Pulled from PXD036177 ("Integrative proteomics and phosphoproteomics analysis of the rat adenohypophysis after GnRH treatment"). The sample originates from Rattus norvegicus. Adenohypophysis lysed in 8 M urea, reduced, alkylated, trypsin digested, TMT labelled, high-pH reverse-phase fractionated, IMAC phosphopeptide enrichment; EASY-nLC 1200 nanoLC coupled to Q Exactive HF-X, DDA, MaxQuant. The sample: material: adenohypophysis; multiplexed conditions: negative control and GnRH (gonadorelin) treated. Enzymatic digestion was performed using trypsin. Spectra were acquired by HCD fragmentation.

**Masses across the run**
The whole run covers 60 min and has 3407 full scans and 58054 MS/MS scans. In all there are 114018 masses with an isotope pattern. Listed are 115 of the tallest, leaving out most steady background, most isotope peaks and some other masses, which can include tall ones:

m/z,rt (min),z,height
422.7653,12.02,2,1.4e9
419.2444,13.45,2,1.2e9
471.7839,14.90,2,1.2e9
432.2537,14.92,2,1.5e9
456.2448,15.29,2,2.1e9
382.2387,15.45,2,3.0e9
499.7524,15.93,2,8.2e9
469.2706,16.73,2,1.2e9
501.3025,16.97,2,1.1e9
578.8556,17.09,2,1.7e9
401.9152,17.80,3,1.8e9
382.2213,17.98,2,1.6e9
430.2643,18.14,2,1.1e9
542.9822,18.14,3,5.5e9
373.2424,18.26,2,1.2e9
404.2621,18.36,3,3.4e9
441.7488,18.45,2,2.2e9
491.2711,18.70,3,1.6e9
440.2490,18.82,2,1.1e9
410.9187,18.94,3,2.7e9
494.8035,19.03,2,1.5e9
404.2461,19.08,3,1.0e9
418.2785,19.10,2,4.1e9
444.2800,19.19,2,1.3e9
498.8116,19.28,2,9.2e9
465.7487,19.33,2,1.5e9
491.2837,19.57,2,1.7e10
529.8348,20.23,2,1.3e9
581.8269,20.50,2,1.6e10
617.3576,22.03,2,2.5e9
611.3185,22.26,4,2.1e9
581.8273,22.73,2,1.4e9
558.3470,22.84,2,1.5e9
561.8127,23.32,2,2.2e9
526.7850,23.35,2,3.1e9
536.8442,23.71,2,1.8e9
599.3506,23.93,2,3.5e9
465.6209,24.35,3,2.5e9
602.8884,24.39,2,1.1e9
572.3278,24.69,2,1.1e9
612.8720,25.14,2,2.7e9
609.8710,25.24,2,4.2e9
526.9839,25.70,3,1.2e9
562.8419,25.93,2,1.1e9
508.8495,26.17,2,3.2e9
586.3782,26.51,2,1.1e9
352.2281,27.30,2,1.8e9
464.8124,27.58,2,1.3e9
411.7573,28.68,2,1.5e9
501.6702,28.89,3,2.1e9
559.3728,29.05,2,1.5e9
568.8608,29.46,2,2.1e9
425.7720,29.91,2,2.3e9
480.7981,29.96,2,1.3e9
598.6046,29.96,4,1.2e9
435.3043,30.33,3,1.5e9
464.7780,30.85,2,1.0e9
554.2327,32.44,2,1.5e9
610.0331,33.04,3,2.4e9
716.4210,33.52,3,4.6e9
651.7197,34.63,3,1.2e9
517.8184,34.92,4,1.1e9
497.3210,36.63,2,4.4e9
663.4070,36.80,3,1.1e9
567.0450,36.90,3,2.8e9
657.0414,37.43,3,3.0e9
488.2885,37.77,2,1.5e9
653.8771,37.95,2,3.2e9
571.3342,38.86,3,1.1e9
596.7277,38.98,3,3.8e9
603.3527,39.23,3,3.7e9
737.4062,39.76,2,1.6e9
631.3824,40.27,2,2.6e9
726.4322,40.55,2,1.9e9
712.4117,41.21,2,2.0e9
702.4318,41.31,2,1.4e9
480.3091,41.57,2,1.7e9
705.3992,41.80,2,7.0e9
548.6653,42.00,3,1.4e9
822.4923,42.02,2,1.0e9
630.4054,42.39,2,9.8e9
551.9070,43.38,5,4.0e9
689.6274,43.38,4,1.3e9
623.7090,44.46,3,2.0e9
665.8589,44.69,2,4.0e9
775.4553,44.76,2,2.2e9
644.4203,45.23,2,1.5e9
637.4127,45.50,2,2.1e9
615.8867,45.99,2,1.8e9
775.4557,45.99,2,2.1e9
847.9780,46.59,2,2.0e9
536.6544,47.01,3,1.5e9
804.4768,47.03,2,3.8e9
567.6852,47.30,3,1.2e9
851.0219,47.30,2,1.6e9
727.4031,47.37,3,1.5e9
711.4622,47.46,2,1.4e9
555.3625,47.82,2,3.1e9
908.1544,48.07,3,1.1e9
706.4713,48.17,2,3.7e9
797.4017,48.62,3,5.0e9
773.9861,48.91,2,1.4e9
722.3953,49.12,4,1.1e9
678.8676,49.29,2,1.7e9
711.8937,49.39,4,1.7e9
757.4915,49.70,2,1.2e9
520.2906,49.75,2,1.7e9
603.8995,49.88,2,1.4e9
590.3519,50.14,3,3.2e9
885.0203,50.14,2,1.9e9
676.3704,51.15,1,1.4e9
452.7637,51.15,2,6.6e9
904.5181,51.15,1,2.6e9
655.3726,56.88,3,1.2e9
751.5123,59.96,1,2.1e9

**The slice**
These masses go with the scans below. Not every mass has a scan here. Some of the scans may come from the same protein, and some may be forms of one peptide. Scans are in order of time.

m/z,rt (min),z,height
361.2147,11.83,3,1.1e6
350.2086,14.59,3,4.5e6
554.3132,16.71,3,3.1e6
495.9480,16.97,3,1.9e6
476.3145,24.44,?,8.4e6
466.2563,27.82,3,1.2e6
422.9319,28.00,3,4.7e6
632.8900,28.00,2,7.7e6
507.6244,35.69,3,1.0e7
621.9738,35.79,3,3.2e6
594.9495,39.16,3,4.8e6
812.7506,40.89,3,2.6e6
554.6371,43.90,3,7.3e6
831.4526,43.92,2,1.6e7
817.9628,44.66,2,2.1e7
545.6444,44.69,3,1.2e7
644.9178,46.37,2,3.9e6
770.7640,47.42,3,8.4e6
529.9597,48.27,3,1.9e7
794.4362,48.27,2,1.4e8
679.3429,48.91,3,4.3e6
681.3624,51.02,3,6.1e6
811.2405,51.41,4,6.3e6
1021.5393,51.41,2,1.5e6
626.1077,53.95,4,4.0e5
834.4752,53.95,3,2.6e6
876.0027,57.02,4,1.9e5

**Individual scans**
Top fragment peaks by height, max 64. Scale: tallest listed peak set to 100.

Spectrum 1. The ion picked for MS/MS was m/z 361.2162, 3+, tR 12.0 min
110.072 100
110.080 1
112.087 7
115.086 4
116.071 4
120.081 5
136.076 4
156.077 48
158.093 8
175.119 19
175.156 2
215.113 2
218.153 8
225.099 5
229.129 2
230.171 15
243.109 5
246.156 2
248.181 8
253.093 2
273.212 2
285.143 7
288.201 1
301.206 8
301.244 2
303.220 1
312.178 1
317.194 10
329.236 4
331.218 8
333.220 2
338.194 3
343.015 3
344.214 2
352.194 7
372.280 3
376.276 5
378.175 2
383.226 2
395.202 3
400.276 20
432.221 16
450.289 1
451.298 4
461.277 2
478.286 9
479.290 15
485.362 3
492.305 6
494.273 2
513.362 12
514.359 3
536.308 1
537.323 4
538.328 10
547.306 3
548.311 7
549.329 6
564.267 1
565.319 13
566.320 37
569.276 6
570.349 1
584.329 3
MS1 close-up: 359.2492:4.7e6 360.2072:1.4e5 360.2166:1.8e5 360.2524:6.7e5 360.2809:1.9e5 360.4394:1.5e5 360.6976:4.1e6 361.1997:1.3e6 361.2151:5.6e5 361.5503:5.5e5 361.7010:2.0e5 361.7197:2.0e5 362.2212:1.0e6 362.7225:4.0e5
Match: [TMT6plex]-AVIHDAAR
Confidence in the match: 99%
Source protein: Cyclin-dependent kinase 4 inhibitor C (Cdkn2c, Q8R5G4)
Assignments:
175.119,y1
246.156,y2
317.194,y3
432.221,y4
569.276,y5
285.143,y5²⁺
301.206,b1
400.276,b2
513.362,b3
383.226,b5²⁺
158.093,y1-NH3
229.129,y2-NH3
273.212,a1
372.280,a2
485.362,a3
225.099,int. HD-CO
253.093,int. HD
110.072,imm H
112.087,imm R-NH3
230.171,cleaved tag

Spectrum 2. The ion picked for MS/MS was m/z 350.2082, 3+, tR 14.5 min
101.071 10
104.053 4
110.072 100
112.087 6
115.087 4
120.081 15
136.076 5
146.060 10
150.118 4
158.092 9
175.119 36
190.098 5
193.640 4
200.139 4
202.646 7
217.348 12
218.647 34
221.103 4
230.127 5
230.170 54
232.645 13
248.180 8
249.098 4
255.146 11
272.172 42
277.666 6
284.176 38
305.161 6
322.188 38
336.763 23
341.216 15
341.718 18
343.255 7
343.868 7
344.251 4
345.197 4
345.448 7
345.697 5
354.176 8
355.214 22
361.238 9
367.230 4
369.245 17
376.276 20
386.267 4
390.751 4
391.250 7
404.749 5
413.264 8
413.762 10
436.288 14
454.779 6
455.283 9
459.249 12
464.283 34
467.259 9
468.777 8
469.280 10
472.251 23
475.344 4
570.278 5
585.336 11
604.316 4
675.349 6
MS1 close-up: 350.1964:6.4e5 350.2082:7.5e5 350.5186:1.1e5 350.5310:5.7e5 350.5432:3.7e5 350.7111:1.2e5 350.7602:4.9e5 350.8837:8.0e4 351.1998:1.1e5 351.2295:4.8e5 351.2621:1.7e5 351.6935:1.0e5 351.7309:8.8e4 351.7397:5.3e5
Match: [TMT6plex]-PHLAEPR
Confidence in the match: 40%
Assignments:
175.119,y1
272.172,y2
472.251,y4
585.336,y5
464.283,b2
232.645,b2²⁺
158.092,y1-NH3
255.146,y2-NH3
436.288,a2
322.188,int. HLA
110.072,imm H
112.087,imm R-NH3
230.170,cleaved tag

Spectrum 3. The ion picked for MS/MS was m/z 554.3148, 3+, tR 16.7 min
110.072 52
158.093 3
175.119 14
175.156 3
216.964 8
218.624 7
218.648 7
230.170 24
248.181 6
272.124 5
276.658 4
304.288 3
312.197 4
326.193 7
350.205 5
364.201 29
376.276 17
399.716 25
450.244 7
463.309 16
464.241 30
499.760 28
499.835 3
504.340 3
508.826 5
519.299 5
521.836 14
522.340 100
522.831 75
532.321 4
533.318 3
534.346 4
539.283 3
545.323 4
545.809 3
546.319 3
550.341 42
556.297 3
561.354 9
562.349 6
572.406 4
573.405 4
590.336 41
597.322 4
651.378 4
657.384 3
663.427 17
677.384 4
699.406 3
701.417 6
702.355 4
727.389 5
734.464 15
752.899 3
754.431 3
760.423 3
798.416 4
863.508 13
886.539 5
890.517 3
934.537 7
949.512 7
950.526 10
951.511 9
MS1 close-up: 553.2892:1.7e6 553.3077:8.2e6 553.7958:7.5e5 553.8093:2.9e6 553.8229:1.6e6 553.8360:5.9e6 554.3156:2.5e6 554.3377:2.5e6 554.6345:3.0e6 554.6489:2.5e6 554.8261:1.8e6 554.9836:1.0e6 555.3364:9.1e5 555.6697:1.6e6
Match: [TMT6plex]-M[Oxidation]K[TMT6plex]EFM[Oxidation]QK[TMT6plex]
Confidence in the match: 45%
Source protein: Calretinin (Calb2, P47728), if the peptide is right
Assignments:
376.276,y1
504.340,y2
651.378,y3
326.193,y3²⁺
399.716,y4²⁺
464.241,y5²⁺
734.464,b2
863.508,b3
230.170,cleaved tag

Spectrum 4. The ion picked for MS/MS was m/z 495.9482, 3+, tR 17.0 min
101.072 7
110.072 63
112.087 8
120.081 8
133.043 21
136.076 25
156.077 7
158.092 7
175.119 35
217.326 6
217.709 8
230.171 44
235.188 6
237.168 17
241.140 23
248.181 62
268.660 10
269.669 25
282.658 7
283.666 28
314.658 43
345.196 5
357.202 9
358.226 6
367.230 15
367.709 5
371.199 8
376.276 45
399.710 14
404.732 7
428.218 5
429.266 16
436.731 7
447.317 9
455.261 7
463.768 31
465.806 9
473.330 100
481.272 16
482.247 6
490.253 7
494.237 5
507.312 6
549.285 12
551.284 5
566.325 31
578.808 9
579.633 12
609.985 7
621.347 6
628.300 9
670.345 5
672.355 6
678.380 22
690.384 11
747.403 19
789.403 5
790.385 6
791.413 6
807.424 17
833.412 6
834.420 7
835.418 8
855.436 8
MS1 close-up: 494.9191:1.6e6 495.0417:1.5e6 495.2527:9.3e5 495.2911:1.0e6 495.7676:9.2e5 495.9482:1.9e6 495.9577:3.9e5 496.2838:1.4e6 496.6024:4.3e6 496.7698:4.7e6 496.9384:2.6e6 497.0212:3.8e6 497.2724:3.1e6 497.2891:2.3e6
Match: [TMT6plex]-QAHIEGNMK[TMT6plex]
Confidence in the match: 99%
Source protein: GDP-mannose 4,6 dehydratase (Gmds, F7FFK9)
Assignments:
376.276,y1
507.312,y2
678.380,y4
807.424,y5
358.226,b1
429.266,b2
566.325,b3
283.666,b3²⁺
404.732,b5²⁺
101.072,imm Q
110.072,imm H
230.171,cleaved tag

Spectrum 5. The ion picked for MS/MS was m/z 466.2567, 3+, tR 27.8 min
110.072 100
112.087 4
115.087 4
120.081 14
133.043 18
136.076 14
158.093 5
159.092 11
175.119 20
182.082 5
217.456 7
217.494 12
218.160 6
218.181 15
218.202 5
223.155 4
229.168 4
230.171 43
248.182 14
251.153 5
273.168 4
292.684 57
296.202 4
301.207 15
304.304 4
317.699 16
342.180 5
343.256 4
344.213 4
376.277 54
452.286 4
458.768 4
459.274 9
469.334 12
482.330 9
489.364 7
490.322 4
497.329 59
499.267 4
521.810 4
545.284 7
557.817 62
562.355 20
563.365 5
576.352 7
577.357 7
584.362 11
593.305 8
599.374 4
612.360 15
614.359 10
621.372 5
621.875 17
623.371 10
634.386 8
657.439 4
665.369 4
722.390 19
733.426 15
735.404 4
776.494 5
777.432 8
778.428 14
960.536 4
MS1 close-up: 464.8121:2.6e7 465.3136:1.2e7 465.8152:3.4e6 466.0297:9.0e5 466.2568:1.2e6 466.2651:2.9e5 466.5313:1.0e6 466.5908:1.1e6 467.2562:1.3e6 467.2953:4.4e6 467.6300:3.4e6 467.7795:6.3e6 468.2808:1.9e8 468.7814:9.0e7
Match: no peptide assigned

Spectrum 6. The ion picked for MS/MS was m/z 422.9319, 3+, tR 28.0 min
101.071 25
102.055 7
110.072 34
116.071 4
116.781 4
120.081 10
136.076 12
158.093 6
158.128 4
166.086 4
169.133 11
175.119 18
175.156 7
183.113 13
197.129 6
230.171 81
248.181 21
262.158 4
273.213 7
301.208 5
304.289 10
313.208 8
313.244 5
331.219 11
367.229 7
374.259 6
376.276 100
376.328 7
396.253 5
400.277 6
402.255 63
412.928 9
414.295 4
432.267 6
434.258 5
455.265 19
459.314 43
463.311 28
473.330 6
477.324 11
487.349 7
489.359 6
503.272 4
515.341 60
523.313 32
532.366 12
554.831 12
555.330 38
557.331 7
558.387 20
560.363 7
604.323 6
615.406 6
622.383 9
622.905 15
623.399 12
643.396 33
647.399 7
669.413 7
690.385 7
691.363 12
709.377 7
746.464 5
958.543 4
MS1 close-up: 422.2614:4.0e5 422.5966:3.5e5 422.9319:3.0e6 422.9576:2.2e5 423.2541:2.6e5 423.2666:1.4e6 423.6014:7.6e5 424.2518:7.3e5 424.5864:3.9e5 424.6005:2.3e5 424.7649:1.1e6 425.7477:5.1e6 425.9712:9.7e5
Match: [TMT6plex]-TALQVM[Oxidation]K[TMT6plex] isolated at M+2
Confidence in the match: 99%
Source protein: Cyclin-dependent kinase 4 inhibitor C (Cdkn2c, Q8R5G4)
Assignments:
376.276,y1
523.313,y2
262.158,y2²⁺
622.383,y3
432.267,y5²⁺
331.219,b1
402.255,b2
515.341,b3
643.396,b4
459.314,y2-CH4SO
374.259,a2
487.349,a3
615.406,a4
101.071,imm Q
230.171,cleaved tag

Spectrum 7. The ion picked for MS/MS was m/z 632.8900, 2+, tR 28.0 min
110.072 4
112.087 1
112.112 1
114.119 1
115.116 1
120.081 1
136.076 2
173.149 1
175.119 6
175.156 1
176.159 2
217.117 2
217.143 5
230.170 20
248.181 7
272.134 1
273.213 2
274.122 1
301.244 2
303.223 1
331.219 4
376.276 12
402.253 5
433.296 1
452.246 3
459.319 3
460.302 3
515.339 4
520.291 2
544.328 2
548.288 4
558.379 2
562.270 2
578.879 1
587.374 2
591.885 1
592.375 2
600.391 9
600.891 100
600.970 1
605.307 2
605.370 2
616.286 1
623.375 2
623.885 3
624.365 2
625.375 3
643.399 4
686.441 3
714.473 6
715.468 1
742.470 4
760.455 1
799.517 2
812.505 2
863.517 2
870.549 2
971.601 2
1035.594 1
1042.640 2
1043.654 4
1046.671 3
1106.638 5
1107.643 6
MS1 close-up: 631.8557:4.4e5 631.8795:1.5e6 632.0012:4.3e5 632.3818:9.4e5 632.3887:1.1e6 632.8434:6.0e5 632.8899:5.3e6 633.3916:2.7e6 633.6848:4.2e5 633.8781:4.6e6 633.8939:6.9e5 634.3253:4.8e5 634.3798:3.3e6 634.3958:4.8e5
Match: [TMT6plex]-TALQVM[Oxidation]K[TMT6plex]
Confidence in the match: 99%
Source protein: Cyclin-dependent kinase 4 inhibitor C (Cdkn2c, Q8R5G4)
Assignments:
376.276,y1
863.517,y5
331.219,b1
402.253,b2
515.339,b3
643.399,b4
742.470,b5
558.379,y3-CH4SO
686.441,y4-CH4SO
303.223,a1
714.473,a5
600.891,parent-CH4SO²⁺
623.885,parent-H2O²⁺
230.170,cleaved tag

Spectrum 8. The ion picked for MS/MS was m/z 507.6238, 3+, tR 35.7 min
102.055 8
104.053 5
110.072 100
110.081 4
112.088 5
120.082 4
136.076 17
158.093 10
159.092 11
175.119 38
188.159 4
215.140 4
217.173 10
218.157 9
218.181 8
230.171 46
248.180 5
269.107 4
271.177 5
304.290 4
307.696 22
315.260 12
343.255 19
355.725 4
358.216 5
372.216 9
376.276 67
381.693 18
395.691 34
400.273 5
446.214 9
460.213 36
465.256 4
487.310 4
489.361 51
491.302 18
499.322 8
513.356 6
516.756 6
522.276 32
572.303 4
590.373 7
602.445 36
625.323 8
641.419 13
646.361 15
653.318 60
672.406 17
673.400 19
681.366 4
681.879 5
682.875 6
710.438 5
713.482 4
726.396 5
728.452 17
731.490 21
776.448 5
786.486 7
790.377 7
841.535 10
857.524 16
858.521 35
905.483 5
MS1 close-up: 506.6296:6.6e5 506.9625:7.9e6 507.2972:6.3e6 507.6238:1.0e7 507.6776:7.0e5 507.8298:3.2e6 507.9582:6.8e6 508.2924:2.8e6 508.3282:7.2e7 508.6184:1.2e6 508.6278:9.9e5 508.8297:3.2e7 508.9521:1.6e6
Match: [TMT6plex]-YEMHELLK[TMT6plex]
Confidence in the match: 99%
Source protein: Protein Z-dependent protease inhibitor (Serpina10, Q62975)
Assignments:
376.276,y1
489.361,y2
602.445,y3
731.490,y4
522.276,b2
653.318,b3
790.377,b4
395.691,b4²⁺
460.213,b5²⁺
516.756,b6²⁺
713.482,y4-H2O
625.323,a3
269.107,int. MH
102.055,imm E
104.053,imm M
110.072,imm H
136.076,imm Y
230.171,cleaved tag

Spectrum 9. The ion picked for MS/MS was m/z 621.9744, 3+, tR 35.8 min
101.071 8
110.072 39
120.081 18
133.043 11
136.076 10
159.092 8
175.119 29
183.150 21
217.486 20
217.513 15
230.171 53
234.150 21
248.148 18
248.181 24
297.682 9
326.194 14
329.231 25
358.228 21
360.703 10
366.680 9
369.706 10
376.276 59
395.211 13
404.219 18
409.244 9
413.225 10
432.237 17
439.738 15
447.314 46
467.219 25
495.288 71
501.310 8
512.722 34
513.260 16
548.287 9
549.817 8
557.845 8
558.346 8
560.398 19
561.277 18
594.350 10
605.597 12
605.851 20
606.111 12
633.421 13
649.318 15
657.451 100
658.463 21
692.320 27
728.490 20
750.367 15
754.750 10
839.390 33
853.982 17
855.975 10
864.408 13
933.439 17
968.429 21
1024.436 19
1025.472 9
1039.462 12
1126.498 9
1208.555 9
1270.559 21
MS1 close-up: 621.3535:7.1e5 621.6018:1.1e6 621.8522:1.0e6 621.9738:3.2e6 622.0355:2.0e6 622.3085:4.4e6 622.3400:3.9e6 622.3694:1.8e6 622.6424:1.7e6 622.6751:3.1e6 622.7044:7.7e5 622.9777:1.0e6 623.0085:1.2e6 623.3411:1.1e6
Match: [TMT6plex]-QHVGSSAEFMEAWR
Confidence in the match: 99%
Source protein: Calretinin (Calb2, P47728)
Assignments:
175.119,y1
432.237,y3
561.277,y4
692.320,y5
839.390,y6
968.429,y7
1039.462,y8
1126.498,y9
1270.559,y11
358.228,b1
495.288,b2
248.148,b2²⁺
594.350,b3
297.682,b3²⁺
326.194,b4²⁺
369.706,b5²⁺
413.225,b6²⁺
513.260,b8²⁺
360.703,b5-H2O²⁺
404.219,b6-H2O²⁺
439.738,b7-H2O²⁺
101.071,imm Q
110.072,imm H
120.081,imm F
159.092,imm W
230.171,cleaved tag

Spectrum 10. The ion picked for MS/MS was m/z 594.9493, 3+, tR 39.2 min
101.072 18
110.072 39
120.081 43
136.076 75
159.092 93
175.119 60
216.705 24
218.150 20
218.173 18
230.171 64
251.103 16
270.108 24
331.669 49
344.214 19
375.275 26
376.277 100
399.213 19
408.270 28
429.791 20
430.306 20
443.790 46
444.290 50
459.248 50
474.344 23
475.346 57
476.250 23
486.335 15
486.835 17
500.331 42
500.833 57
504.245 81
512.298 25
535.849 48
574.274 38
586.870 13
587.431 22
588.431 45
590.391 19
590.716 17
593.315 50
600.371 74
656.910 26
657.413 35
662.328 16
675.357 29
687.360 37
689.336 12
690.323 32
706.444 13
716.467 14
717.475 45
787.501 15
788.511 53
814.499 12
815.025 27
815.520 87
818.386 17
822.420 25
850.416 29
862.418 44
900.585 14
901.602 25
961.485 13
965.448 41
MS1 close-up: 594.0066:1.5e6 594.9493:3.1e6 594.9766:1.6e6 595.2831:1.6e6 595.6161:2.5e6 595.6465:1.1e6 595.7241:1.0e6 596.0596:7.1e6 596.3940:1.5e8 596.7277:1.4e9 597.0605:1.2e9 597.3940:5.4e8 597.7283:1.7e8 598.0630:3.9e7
Match: [TMT6plex]-NC[Carbamidomethyl]WQN[Deamidated]YLDFHR
Confidence in the match: 95%
Source protein: Cytochrome c oxidase subunit 6B1 (Cox6b1, A6JA04)
Assignments:
175.119,y1
459.248,y3
574.274,y4
687.360,y5
850.416,y6
965.448,y7
344.214,b1
504.245,b2
690.323,b3
818.386,b4
476.250,a2
662.328,a3
101.072,imm Q
110.072,imm H
120.081,imm F
136.076,imm Y
159.092,imm W
230.171,cleaved tag

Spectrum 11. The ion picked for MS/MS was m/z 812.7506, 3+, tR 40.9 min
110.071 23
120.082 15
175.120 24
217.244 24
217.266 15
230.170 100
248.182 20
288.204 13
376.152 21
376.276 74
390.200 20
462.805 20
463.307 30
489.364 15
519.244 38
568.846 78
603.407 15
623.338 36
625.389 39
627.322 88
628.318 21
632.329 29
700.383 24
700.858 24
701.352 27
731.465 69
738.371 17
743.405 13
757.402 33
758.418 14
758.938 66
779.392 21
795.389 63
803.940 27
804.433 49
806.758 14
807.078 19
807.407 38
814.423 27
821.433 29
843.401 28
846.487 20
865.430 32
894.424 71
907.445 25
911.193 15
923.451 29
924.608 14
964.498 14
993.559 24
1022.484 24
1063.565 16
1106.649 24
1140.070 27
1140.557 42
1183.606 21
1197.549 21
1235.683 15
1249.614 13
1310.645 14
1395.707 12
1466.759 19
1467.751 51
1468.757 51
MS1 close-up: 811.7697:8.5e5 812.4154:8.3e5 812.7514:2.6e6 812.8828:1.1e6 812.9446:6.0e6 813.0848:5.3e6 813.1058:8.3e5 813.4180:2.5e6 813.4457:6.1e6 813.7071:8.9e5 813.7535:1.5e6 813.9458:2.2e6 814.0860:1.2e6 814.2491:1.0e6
Match: [TMT6plex]-YYRPTEVDFLQGDC[Carbamidomethyl]SK[TMT6plex]
Confidence in the match: 99%
Source protein: GDP-mannose 4,6 dehydratase (Gmds, F7FFK9)
Assignments:
376.276,y1
463.307,y2
623.338,y3
738.371,y4
795.389,y5
923.451,y6
1183.606,y8
1022.484,y15²⁺
627.322,b8²⁺
700.858,b9²⁺
757.402,b10²⁺
821.433,b11²⁺
907.445,b13²⁺
806.758,parent-H2O³⁺
807.078,parent-NH3³⁺
120.082,imm F
230.170,cleaved tag
807.407,parent-NH3³⁺ 13C
Probable second peptide in the scan: [TMT6plex]-C[Carbamidomethyl]ELFDQNLK[TMT6plex] [z=2] - y2 489.364, b2 519.244, y3 603.407, b3 632.329, y4 731.465, y5 846.487, b5 894.424, y6 993.559, y7 1106.649, y8 1235.683, b8 1249.614

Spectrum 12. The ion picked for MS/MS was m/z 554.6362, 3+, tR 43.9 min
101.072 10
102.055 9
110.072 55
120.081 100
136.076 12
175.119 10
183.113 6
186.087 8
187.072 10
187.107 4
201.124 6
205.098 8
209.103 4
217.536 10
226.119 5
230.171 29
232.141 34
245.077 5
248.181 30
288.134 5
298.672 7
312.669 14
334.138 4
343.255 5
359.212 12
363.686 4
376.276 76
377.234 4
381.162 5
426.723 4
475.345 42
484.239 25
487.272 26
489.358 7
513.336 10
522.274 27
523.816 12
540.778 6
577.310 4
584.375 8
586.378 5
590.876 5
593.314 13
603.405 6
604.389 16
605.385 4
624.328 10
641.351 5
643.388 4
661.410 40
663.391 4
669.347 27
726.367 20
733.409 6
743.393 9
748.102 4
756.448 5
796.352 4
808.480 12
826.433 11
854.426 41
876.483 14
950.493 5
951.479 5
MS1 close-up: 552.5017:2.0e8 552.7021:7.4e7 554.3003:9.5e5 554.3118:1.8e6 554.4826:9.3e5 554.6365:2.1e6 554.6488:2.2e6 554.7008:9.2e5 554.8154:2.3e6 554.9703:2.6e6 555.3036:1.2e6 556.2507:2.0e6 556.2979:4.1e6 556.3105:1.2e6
Match: [TMT6plex]-EYFGQFGEVK[TMT6plex]
Confidence in the match: 99%
Source protein: RNA-binding protein Musashi homolog 1 (Msi1, Q8K3P4)
Assignments:
376.276,y1
475.345,y2
604.389,y3
661.410,y4
808.480,y5
359.212,b1
522.274,b2
669.347,b3
726.367,b4
854.426,b5
586.378,y3-H2O
641.351,a3
826.433,a5
186.087,int. GQ
187.072,int. GE
205.098,int. FG
334.138,int. FGE
101.072,imm Q
102.055,imm E
120.081,imm F
136.076,imm Y
230.171,cleaved tag

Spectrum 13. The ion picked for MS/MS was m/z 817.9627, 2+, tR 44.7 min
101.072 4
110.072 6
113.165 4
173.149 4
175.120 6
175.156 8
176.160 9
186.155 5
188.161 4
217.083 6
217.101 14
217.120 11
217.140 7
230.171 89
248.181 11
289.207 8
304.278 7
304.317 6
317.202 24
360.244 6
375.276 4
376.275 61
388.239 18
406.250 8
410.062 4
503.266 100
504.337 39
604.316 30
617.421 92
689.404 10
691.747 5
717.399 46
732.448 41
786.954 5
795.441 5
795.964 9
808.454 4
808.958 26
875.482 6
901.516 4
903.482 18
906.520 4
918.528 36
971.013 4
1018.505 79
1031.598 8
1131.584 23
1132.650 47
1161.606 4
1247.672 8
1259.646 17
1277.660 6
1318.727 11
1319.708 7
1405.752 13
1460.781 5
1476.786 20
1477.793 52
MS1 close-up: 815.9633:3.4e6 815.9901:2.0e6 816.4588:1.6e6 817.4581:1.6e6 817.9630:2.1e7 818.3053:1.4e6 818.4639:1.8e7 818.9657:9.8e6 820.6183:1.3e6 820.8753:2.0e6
Match: [TMT6plex]-SADTLWDIQK[TMT6plex]
Confidence in the match: 99%
Source protein: L-lactate dehydrogenase B chain (Ldhb, P42123)
Assignments:
376.275,y1
504.337,y2
617.421,y3
732.448,y4
918.528,y5
1031.598,y6
1132.650,y7
1247.672,y8
1318.727,y9
317.202,b1
388.239,b2
503.266,b3
604.316,b4
717.399,b5
903.482,b6
1018.505,b7
1131.584,b8
1259.646,b9
901.516,y5-NH3
289.207,a1
360.244,a2
689.404,a5
875.482,a6
808.958,parent-H2O²⁺
217.083,int. DT
101.072,imm Q
230.171,cleaved tag

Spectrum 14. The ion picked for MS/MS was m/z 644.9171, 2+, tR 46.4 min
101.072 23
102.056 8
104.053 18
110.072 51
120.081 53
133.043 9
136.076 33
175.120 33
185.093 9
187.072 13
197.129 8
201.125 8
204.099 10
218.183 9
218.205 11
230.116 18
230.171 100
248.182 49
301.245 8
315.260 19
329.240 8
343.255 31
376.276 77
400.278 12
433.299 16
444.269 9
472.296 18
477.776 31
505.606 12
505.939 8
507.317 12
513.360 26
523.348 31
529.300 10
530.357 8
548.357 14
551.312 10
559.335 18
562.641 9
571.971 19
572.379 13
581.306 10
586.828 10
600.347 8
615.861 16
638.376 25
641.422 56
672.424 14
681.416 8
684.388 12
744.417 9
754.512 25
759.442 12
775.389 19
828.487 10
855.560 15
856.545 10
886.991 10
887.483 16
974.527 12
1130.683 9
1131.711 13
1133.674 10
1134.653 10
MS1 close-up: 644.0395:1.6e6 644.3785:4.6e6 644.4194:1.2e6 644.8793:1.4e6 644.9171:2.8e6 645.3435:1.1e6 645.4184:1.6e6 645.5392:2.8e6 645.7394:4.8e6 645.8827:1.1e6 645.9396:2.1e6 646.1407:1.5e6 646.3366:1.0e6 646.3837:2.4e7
Match: [TMT6plex]-VDLSVLGK[TMT6plex]
Confidence in the match: 90%
Source protein: a variant or close relative of Phosphoglucomutase-1 (Pgm1, P38652)
Assignments:
376.276,y1
433.299,y2
329.240,b1
444.269,b2
856.545,b6
301.245,a1
230.171,cleaved tag

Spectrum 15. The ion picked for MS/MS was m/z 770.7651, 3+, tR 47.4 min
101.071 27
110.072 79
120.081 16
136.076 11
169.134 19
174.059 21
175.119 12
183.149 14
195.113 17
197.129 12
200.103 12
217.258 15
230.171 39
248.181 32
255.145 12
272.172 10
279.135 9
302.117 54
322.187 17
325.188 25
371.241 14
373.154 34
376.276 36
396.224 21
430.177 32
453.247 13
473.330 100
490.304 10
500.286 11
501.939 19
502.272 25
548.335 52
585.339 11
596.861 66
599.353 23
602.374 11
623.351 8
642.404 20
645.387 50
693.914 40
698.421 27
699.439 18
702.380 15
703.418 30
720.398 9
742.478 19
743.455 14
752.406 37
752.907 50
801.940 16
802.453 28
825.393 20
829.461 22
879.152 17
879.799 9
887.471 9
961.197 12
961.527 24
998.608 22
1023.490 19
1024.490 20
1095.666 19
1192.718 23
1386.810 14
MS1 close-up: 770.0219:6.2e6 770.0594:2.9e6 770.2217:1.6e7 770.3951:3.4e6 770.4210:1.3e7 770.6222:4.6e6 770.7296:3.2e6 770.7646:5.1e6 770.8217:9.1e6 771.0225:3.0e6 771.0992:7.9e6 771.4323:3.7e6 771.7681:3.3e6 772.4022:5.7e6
Match: [Acetyl]-MQAGPVQAVPPPPPVVTEPK[TMT6plex]
Confidence in the match: 99%
Source protein: Splicing factor 3A subunit 1 (Sf3a1, D3ZQM0)
Assignments:
376.276,y1
473.330,y2
602.374,y3
703.418,y4
998.608,y7
1095.666,y8
548.335,y8²⁺
1192.718,y9
596.861,y9²⁺
645.387,y10²⁺
1386.810,y11
693.914,y11²⁺
743.455,y12²⁺
174.059,b1
302.117,b2
373.154,b3
430.177,b4
825.393,b8
585.339,y3-NH3
169.134,int. PV-CO
195.113,int. PP
197.129,int. PV
200.103,int. QA
325.188,int. PVQ
396.224,int. PVQA
490.304,int. PPPVV
101.071,imm Q
230.171,cleaved tag

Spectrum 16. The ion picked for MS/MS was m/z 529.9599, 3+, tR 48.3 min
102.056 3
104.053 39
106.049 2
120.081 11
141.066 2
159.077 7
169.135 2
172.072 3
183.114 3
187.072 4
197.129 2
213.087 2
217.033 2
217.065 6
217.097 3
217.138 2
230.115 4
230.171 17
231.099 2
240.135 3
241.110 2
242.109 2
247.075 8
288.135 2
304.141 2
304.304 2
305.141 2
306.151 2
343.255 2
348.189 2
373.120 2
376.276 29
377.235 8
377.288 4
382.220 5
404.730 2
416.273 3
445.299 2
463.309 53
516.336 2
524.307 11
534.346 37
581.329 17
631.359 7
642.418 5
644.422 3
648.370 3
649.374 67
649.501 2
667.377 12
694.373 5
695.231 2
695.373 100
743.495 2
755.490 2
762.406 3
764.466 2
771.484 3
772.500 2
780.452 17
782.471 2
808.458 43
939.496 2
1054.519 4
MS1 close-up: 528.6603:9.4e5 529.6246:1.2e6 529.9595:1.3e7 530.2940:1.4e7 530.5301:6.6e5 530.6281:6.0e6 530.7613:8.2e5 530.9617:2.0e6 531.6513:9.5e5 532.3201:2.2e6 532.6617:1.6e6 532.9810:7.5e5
Match: [TMT6plex]-FFGNLMDASK[TMT6plex]
Confidence in the match: 99%
Source protein: Phosphoglucomutase-1 (Pgm1, P38652)
Assignments:
376.276,y1
463.309,y2
534.346,y3
649.374,y4
377.235,b1
524.307,b2
581.329,b3
695.373,b4
808.458,b5
939.496,b6
1054.519,b7
445.299,y2-H2O
516.336,y3-H2O
631.359,y4-H2O
762.406,y5-H2O
667.377,a4
141.066,int. AS-H2O
159.077,int. AS
172.072,int. GN
187.072,int. DA
247.075,int. MD
104.053,imm M
120.081,imm F
230.171,cleaved tag

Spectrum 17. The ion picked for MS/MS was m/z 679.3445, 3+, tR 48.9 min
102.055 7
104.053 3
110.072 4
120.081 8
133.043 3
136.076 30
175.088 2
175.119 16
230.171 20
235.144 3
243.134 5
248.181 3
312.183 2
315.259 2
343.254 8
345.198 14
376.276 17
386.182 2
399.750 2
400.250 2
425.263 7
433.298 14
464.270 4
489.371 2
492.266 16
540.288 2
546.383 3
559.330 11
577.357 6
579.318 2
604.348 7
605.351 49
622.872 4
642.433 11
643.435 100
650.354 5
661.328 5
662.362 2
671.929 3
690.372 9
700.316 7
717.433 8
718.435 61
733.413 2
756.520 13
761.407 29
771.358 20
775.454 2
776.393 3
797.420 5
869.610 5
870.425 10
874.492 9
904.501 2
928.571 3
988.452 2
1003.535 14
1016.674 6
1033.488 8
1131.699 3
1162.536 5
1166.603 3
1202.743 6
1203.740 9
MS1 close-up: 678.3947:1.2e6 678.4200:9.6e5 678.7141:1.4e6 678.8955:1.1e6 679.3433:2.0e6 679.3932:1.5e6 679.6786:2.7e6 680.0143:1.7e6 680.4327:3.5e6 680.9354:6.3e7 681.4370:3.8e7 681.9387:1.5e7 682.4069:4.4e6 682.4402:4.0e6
Match: [TMT6plex]-ITDMALEYVAC[Carbamidomethyl]DLHR
Confidence in the match: 99%
Source protein: F-box/LRR-repeat protein 16 (Fbxl16, Q5MJ12)
Assignments:
175.119,y1
425.263,y3
540.288,y4
700.316,y5
771.358,y6
386.182,y6²⁺
870.425,y7
1033.488,y8
1162.536,y9
343.254,b1
559.330,b3
690.372,b4
761.407,b5
874.492,b6
1003.535,b7
1166.603,b8
315.259,a1
733.413,a5
102.055,imm E
104.053,imm M
110.072,imm H
133.043,imm C(cam)
136.076,imm Y
230.171,cleaved tag

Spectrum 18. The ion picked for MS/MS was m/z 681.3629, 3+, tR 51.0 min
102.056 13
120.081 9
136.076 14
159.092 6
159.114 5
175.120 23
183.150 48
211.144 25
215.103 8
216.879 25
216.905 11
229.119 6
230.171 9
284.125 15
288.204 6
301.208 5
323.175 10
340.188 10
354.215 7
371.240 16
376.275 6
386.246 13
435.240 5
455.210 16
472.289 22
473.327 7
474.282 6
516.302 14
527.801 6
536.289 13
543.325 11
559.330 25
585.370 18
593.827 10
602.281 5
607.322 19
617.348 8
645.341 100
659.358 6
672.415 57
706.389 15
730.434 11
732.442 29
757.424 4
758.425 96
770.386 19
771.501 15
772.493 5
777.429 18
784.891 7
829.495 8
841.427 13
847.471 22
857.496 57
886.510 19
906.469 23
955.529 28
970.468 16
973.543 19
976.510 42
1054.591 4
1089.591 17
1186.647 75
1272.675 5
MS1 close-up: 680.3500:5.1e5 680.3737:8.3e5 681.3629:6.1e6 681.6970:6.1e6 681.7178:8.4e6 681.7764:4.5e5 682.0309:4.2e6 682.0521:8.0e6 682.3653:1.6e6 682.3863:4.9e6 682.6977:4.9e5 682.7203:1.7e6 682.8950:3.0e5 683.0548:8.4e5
Match: [TMT6plex]-TVEIVDSVEAYATM[Oxidation]LR
Confidence in the match: 99%
Source protein: Phosphoglucomutase-1 (Pgm1, P38652)
Assignments:
175.120,y1
288.204,y2
435.240,y3
536.289,y4
607.322,y5
770.386,y6
841.427,y7
970.468,y8
559.330,b3
672.415,b4
886.510,b6
973.543,b7
371.240,y3-CH4SO
472.289,y4-CH4SO
543.325,y5-CH4SO
706.389,y6-CH4SO
777.429,y7-CH4SO
906.469,y8-CH4SO
955.529,b7-H2O
102.056,imm E
136.076,imm Y
230.171,cleaved tag

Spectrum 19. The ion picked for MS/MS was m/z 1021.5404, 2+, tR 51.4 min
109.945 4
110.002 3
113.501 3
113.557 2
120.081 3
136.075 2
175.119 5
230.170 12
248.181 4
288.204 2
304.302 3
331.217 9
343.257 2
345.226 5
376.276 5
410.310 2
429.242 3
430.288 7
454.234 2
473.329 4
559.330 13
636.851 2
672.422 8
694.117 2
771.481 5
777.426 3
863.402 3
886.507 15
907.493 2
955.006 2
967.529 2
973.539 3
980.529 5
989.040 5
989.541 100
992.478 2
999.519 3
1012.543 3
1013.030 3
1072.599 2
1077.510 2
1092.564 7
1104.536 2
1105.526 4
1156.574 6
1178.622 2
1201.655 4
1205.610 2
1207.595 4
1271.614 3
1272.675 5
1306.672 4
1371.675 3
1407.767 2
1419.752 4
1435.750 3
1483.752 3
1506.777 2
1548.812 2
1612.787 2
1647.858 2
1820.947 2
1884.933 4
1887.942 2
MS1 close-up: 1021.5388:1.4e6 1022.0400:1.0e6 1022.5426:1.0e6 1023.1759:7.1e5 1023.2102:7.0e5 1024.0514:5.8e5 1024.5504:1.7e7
The same neutral mass as scan 18, at another charge and at about the same time. Recurring here: that scan's b3, b4, b6, b7, y1 and y2.
Match: [TMT6plex]-TVEIVDSVEAYATM[Oxidation]LR
Confidence in the match: 99%
Source protein: Phosphoglucomutase-1 (Pgm1, P38652)
Assignments:
175.119,y1
288.204,y2
1156.574,y10
1271.614,y11
1483.752,y13
1612.787,y14
331.217,b1
430.288,b2
559.330,b3
672.422,b4
771.481,b5
886.507,b6
973.539,b7
1072.599,b8
1201.655,b9
1272.675,b10
1435.750,b11
1506.777,b12
777.426,y7-CH4SO
1092.564,y10-CH4SO
1207.595,y11-CH4SO
1306.672,y12-CH4SO
1419.752,y13-CH4SO
1647.858,y15-CH4SO
989.541,parent-CH4SO²⁺
1012.543,parent-H2O²⁺
1013.030,parent-NH3²⁺
136.075,imm Y
230.170,cleaved tag

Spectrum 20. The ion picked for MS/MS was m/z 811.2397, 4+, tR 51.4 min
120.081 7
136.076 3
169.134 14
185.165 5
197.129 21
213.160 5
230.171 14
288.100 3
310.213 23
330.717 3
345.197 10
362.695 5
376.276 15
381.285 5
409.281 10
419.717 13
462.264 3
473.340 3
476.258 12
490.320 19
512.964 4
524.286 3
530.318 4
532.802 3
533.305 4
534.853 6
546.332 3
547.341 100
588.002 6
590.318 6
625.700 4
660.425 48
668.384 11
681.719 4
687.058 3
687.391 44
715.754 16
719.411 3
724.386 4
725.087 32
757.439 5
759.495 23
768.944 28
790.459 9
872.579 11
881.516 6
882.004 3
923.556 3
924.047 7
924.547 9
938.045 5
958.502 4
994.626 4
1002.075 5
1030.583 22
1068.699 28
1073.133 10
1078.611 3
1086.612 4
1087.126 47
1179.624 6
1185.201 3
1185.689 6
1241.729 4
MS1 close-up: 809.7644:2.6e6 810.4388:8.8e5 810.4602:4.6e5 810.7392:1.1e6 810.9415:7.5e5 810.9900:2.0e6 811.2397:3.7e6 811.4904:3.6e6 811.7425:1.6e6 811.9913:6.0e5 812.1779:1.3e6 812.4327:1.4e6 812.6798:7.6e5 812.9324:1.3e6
Match: no confident match

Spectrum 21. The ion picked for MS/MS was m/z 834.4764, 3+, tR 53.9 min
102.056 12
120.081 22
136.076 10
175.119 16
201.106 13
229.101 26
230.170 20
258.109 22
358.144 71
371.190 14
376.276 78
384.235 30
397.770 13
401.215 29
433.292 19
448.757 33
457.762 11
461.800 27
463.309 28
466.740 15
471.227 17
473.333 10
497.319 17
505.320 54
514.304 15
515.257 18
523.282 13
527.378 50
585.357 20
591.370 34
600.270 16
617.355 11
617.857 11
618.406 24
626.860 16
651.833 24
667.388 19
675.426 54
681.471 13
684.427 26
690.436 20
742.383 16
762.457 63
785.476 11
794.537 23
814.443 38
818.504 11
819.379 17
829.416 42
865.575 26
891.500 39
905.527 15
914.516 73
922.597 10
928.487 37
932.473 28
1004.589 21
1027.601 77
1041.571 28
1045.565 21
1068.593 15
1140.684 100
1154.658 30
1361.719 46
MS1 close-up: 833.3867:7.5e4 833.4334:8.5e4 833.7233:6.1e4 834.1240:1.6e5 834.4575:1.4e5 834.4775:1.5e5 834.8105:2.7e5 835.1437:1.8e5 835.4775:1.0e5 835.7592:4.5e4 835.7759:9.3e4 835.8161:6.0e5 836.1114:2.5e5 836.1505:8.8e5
Match: [TMT6plex]-NLQVTELLPMEIESGLEK[TMT6plex]
Confidence in the match: 90%
Source protein: Complex I assembly factor TIMMDC1, mitochondrial (Timmdc1, Q6AY94)
Assignments:
376.276,y1
505.320,y2
618.406,y3
675.426,y4
762.457,y5
891.500,y6
1004.589,y7
1361.719,y10
585.357,b3
684.427,b4
785.476,b5
914.516,b6
1027.601,b7
1140.684,b8
358.144,int. PME
471.227,int. LPME
600.270,int. PMEIE
102.056,imm E
230.170,cleaved tag

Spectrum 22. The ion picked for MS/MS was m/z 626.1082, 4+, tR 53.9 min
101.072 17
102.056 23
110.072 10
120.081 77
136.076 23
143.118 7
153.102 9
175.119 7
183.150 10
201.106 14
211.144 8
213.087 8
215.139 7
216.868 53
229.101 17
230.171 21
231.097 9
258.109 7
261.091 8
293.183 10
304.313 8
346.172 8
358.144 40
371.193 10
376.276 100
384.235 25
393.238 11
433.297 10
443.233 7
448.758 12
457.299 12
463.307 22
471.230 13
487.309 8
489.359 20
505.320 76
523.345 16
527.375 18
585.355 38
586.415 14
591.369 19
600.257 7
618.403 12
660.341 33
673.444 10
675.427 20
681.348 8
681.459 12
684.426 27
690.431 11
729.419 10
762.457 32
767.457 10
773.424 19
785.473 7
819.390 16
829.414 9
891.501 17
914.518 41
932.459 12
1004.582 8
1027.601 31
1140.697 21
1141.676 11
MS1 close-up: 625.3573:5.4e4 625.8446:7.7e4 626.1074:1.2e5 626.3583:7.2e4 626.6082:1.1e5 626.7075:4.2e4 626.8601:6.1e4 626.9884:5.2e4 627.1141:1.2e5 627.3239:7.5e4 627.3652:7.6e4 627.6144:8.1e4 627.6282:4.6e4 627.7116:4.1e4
The same neutral mass as scan 21, in a different charge state and at about the same time. Recurring here: that scan's b7, y1, y2, y3, y4, y5, y6 and y7.
Match: [TMT6plex]-NLQVTELLPMEIESGLEK[TMT6plex]
Confidence in the match: 99%
Source protein: Complex I assembly factor TIMMDC1, mitochondrial (Timmdc1, Q6AY94)
Assignments:
376.276,y1
505.320,y2
618.403,y3
675.427,y4
762.457,y5
891.501,y6
1004.582,y7
457.299,b2
585.355,b3
684.426,b4
785.473,b5
914.518,b6
1027.601,b7
487.309,y2-H2O
767.457,b5-H2O
358.144,int. PME
471.230,int. LPME
101.072,imm Q
102.056,imm E
230.171,cleaved tag

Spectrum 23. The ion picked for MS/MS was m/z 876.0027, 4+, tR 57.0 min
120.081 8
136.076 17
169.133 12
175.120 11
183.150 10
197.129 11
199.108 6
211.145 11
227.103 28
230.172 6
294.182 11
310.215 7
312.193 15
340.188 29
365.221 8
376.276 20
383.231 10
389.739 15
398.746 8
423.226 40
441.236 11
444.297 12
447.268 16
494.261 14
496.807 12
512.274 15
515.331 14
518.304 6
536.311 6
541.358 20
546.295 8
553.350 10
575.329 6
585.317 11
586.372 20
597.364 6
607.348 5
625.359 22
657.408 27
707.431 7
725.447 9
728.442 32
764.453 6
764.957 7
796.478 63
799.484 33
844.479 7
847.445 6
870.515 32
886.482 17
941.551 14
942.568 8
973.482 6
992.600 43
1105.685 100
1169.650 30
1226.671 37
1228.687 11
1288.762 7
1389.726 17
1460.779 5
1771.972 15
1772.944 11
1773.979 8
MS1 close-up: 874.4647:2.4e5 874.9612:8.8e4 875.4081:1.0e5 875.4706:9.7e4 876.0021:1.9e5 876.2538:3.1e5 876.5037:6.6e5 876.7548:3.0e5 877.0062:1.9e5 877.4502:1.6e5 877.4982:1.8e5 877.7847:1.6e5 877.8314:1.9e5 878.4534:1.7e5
Match: [TMT6plex]-TPLPSAPVLPELTAIPLTAYGPMAAAAAAAAVVR
Confidence in the match: 99%
Source protein: RNA-binding protein Musashi homolog 1 (Msi1, Q8K3P4)
Assignments:
175.120,y1
444.297,y4
515.331,y5
586.372,y6
657.408,y7
728.442,y8
799.484,y9
870.515,y10
941.551,y11
1169.650,y13
585.317,y13²⁺
1226.671,y14
1389.726,y15
1460.779,y16
1771.972,y19
886.482,y19²⁺
541.358,b3
725.447,b5
796.478,b6
992.600,b8
1105.685,b9
707.431,b5-H2O
169.133,int. PV-CO
183.150,int. PL-CO
197.129,int. PV
199.108,int. PE-CO
211.145,int. PL
227.103,int. PE
294.182,int. PLT-H2O
310.215,int. PVL
312.193,int. PLT
340.188,int. LPE
383.231,int. TAIP
441.236,int. PELT
512.274,int. PELTA
536.311,int. PVLPE
546.295,int. PLTAY
625.359,int. PELTAI
136.076,imm Y
230.172,cleaved tag

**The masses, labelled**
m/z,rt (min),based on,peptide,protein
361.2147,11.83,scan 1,[TMT6plex]-AVIHDAAR,Cdkn2c
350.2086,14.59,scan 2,[TMT6plex]-PHLAEPR (only a guess),-
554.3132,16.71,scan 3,[TMT6plex]-M[Oxidation]K[TMT6plex]EFM[Oxidation]QK[TMT6plex] (only a guess),"Calb2, if the peptide is right"
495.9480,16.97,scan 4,[TMT6plex]-QAHIEGNMK[TMT6plex],Gmds
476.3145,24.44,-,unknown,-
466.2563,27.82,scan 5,unknown,-
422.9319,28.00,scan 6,[TMT6plex]-TALQVM[Oxidation]K[TMT6plex] isolated at M+2,Cdkn2c
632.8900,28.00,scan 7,[TMT6plex]-TALQVM[Oxidation]K[TMT6plex],Cdkn2c
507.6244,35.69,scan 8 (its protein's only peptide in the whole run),[TMT6plex]-YEMHELLK[TMT6plex],Serpina10 (rests on one peptide)
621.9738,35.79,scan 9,[TMT6plex]-QHVGSSAEFMEAWR,Calb2
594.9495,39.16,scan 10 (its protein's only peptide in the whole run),[TMT6plex]-NC[Carbamidomethyl]WQN[Deamidated]YLDFHR,Cox6b1 (rests on one peptide)
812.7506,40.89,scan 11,[TMT6plex]-YYRPTEVDFLQGDC[Carbamidomethyl]SK[TMT6plex],Gmds
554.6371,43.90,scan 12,[TMT6plex]-EYFGQFGEVK[TMT6plex],Msi1
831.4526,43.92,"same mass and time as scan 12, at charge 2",[TMT6plex]-EYFGQFGEVK[TMT6plex],Msi1
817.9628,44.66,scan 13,[TMT6plex]-SADTLWDIQK[TMT6plex],Ldhb
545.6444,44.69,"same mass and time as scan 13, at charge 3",[TMT6plex]-SADTLWDIQK[TMT6plex],Ldhb
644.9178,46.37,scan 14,[TMT6plex]-VDLSVLGK[TMT6plex],a variant or close relative of Pgm1
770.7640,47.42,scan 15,[Acetyl]-MQAGPVQAVPPPPPVVTEPK[TMT6plex],Sf3a1
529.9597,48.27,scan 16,[TMT6plex]-FFGNLMDASK[TMT6plex],Pgm1
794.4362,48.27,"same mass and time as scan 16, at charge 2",[TMT6plex]-FFGNLMDASK[TMT6plex],Pgm1
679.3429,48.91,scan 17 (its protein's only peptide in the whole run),[TMT6plex]-ITDMALEYVAC[Carbamidomethyl]DLHR,Fbxl16 (rests on one peptide)
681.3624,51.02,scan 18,[TMT6plex]-TVEIVDSVEAYATM[Oxidation]LR,Pgm1
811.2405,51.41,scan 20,unknown,-
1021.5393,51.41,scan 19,[TMT6plex]-TVEIVDSVEAYATM[Oxidation]LR,Pgm1
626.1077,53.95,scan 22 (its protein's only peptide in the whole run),[TMT6plex]-NLQVTELLPMEIESGLEK[TMT6plex],Timmdc1 (rests on one peptide)
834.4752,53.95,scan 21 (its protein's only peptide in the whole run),[TMT6plex]-NLQVTELLPMEIESGLEK[TMT6plex],Timmdc1 (rests on one peptide)
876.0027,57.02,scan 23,[TMT6plex]-TPLPSAPVLPELTAIPLTAYGPMAAAAAAAAVVR,Msi1

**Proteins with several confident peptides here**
- Scans 1, 6 and 7: 2 peptides of Cyclin-dependent kinase 4 inhibitor C (Cdkn2c, Q8R5G4). These scans cover residues 40-46 and 72-79 of its 168 residues.
- Scans 4 and 11: 2 peptides of GDP-mannose 4,6 dehydratase (Gmds, F7FFK9). These scans cover residues 73-81 and 323-338 of its 372 residues.
- Scans 12 and 23: 2 peptides of RNA-binding protein Musashi homolog 1 (Msi1, Q8K3P4). These scans cover residues 38-47 and 251-284 of its 362 residues.
- Scans 14, 16, 18 and 19: 3 peptides of Phosphoglucomutase-1 (Pgm1, P38652) or of its close relatives.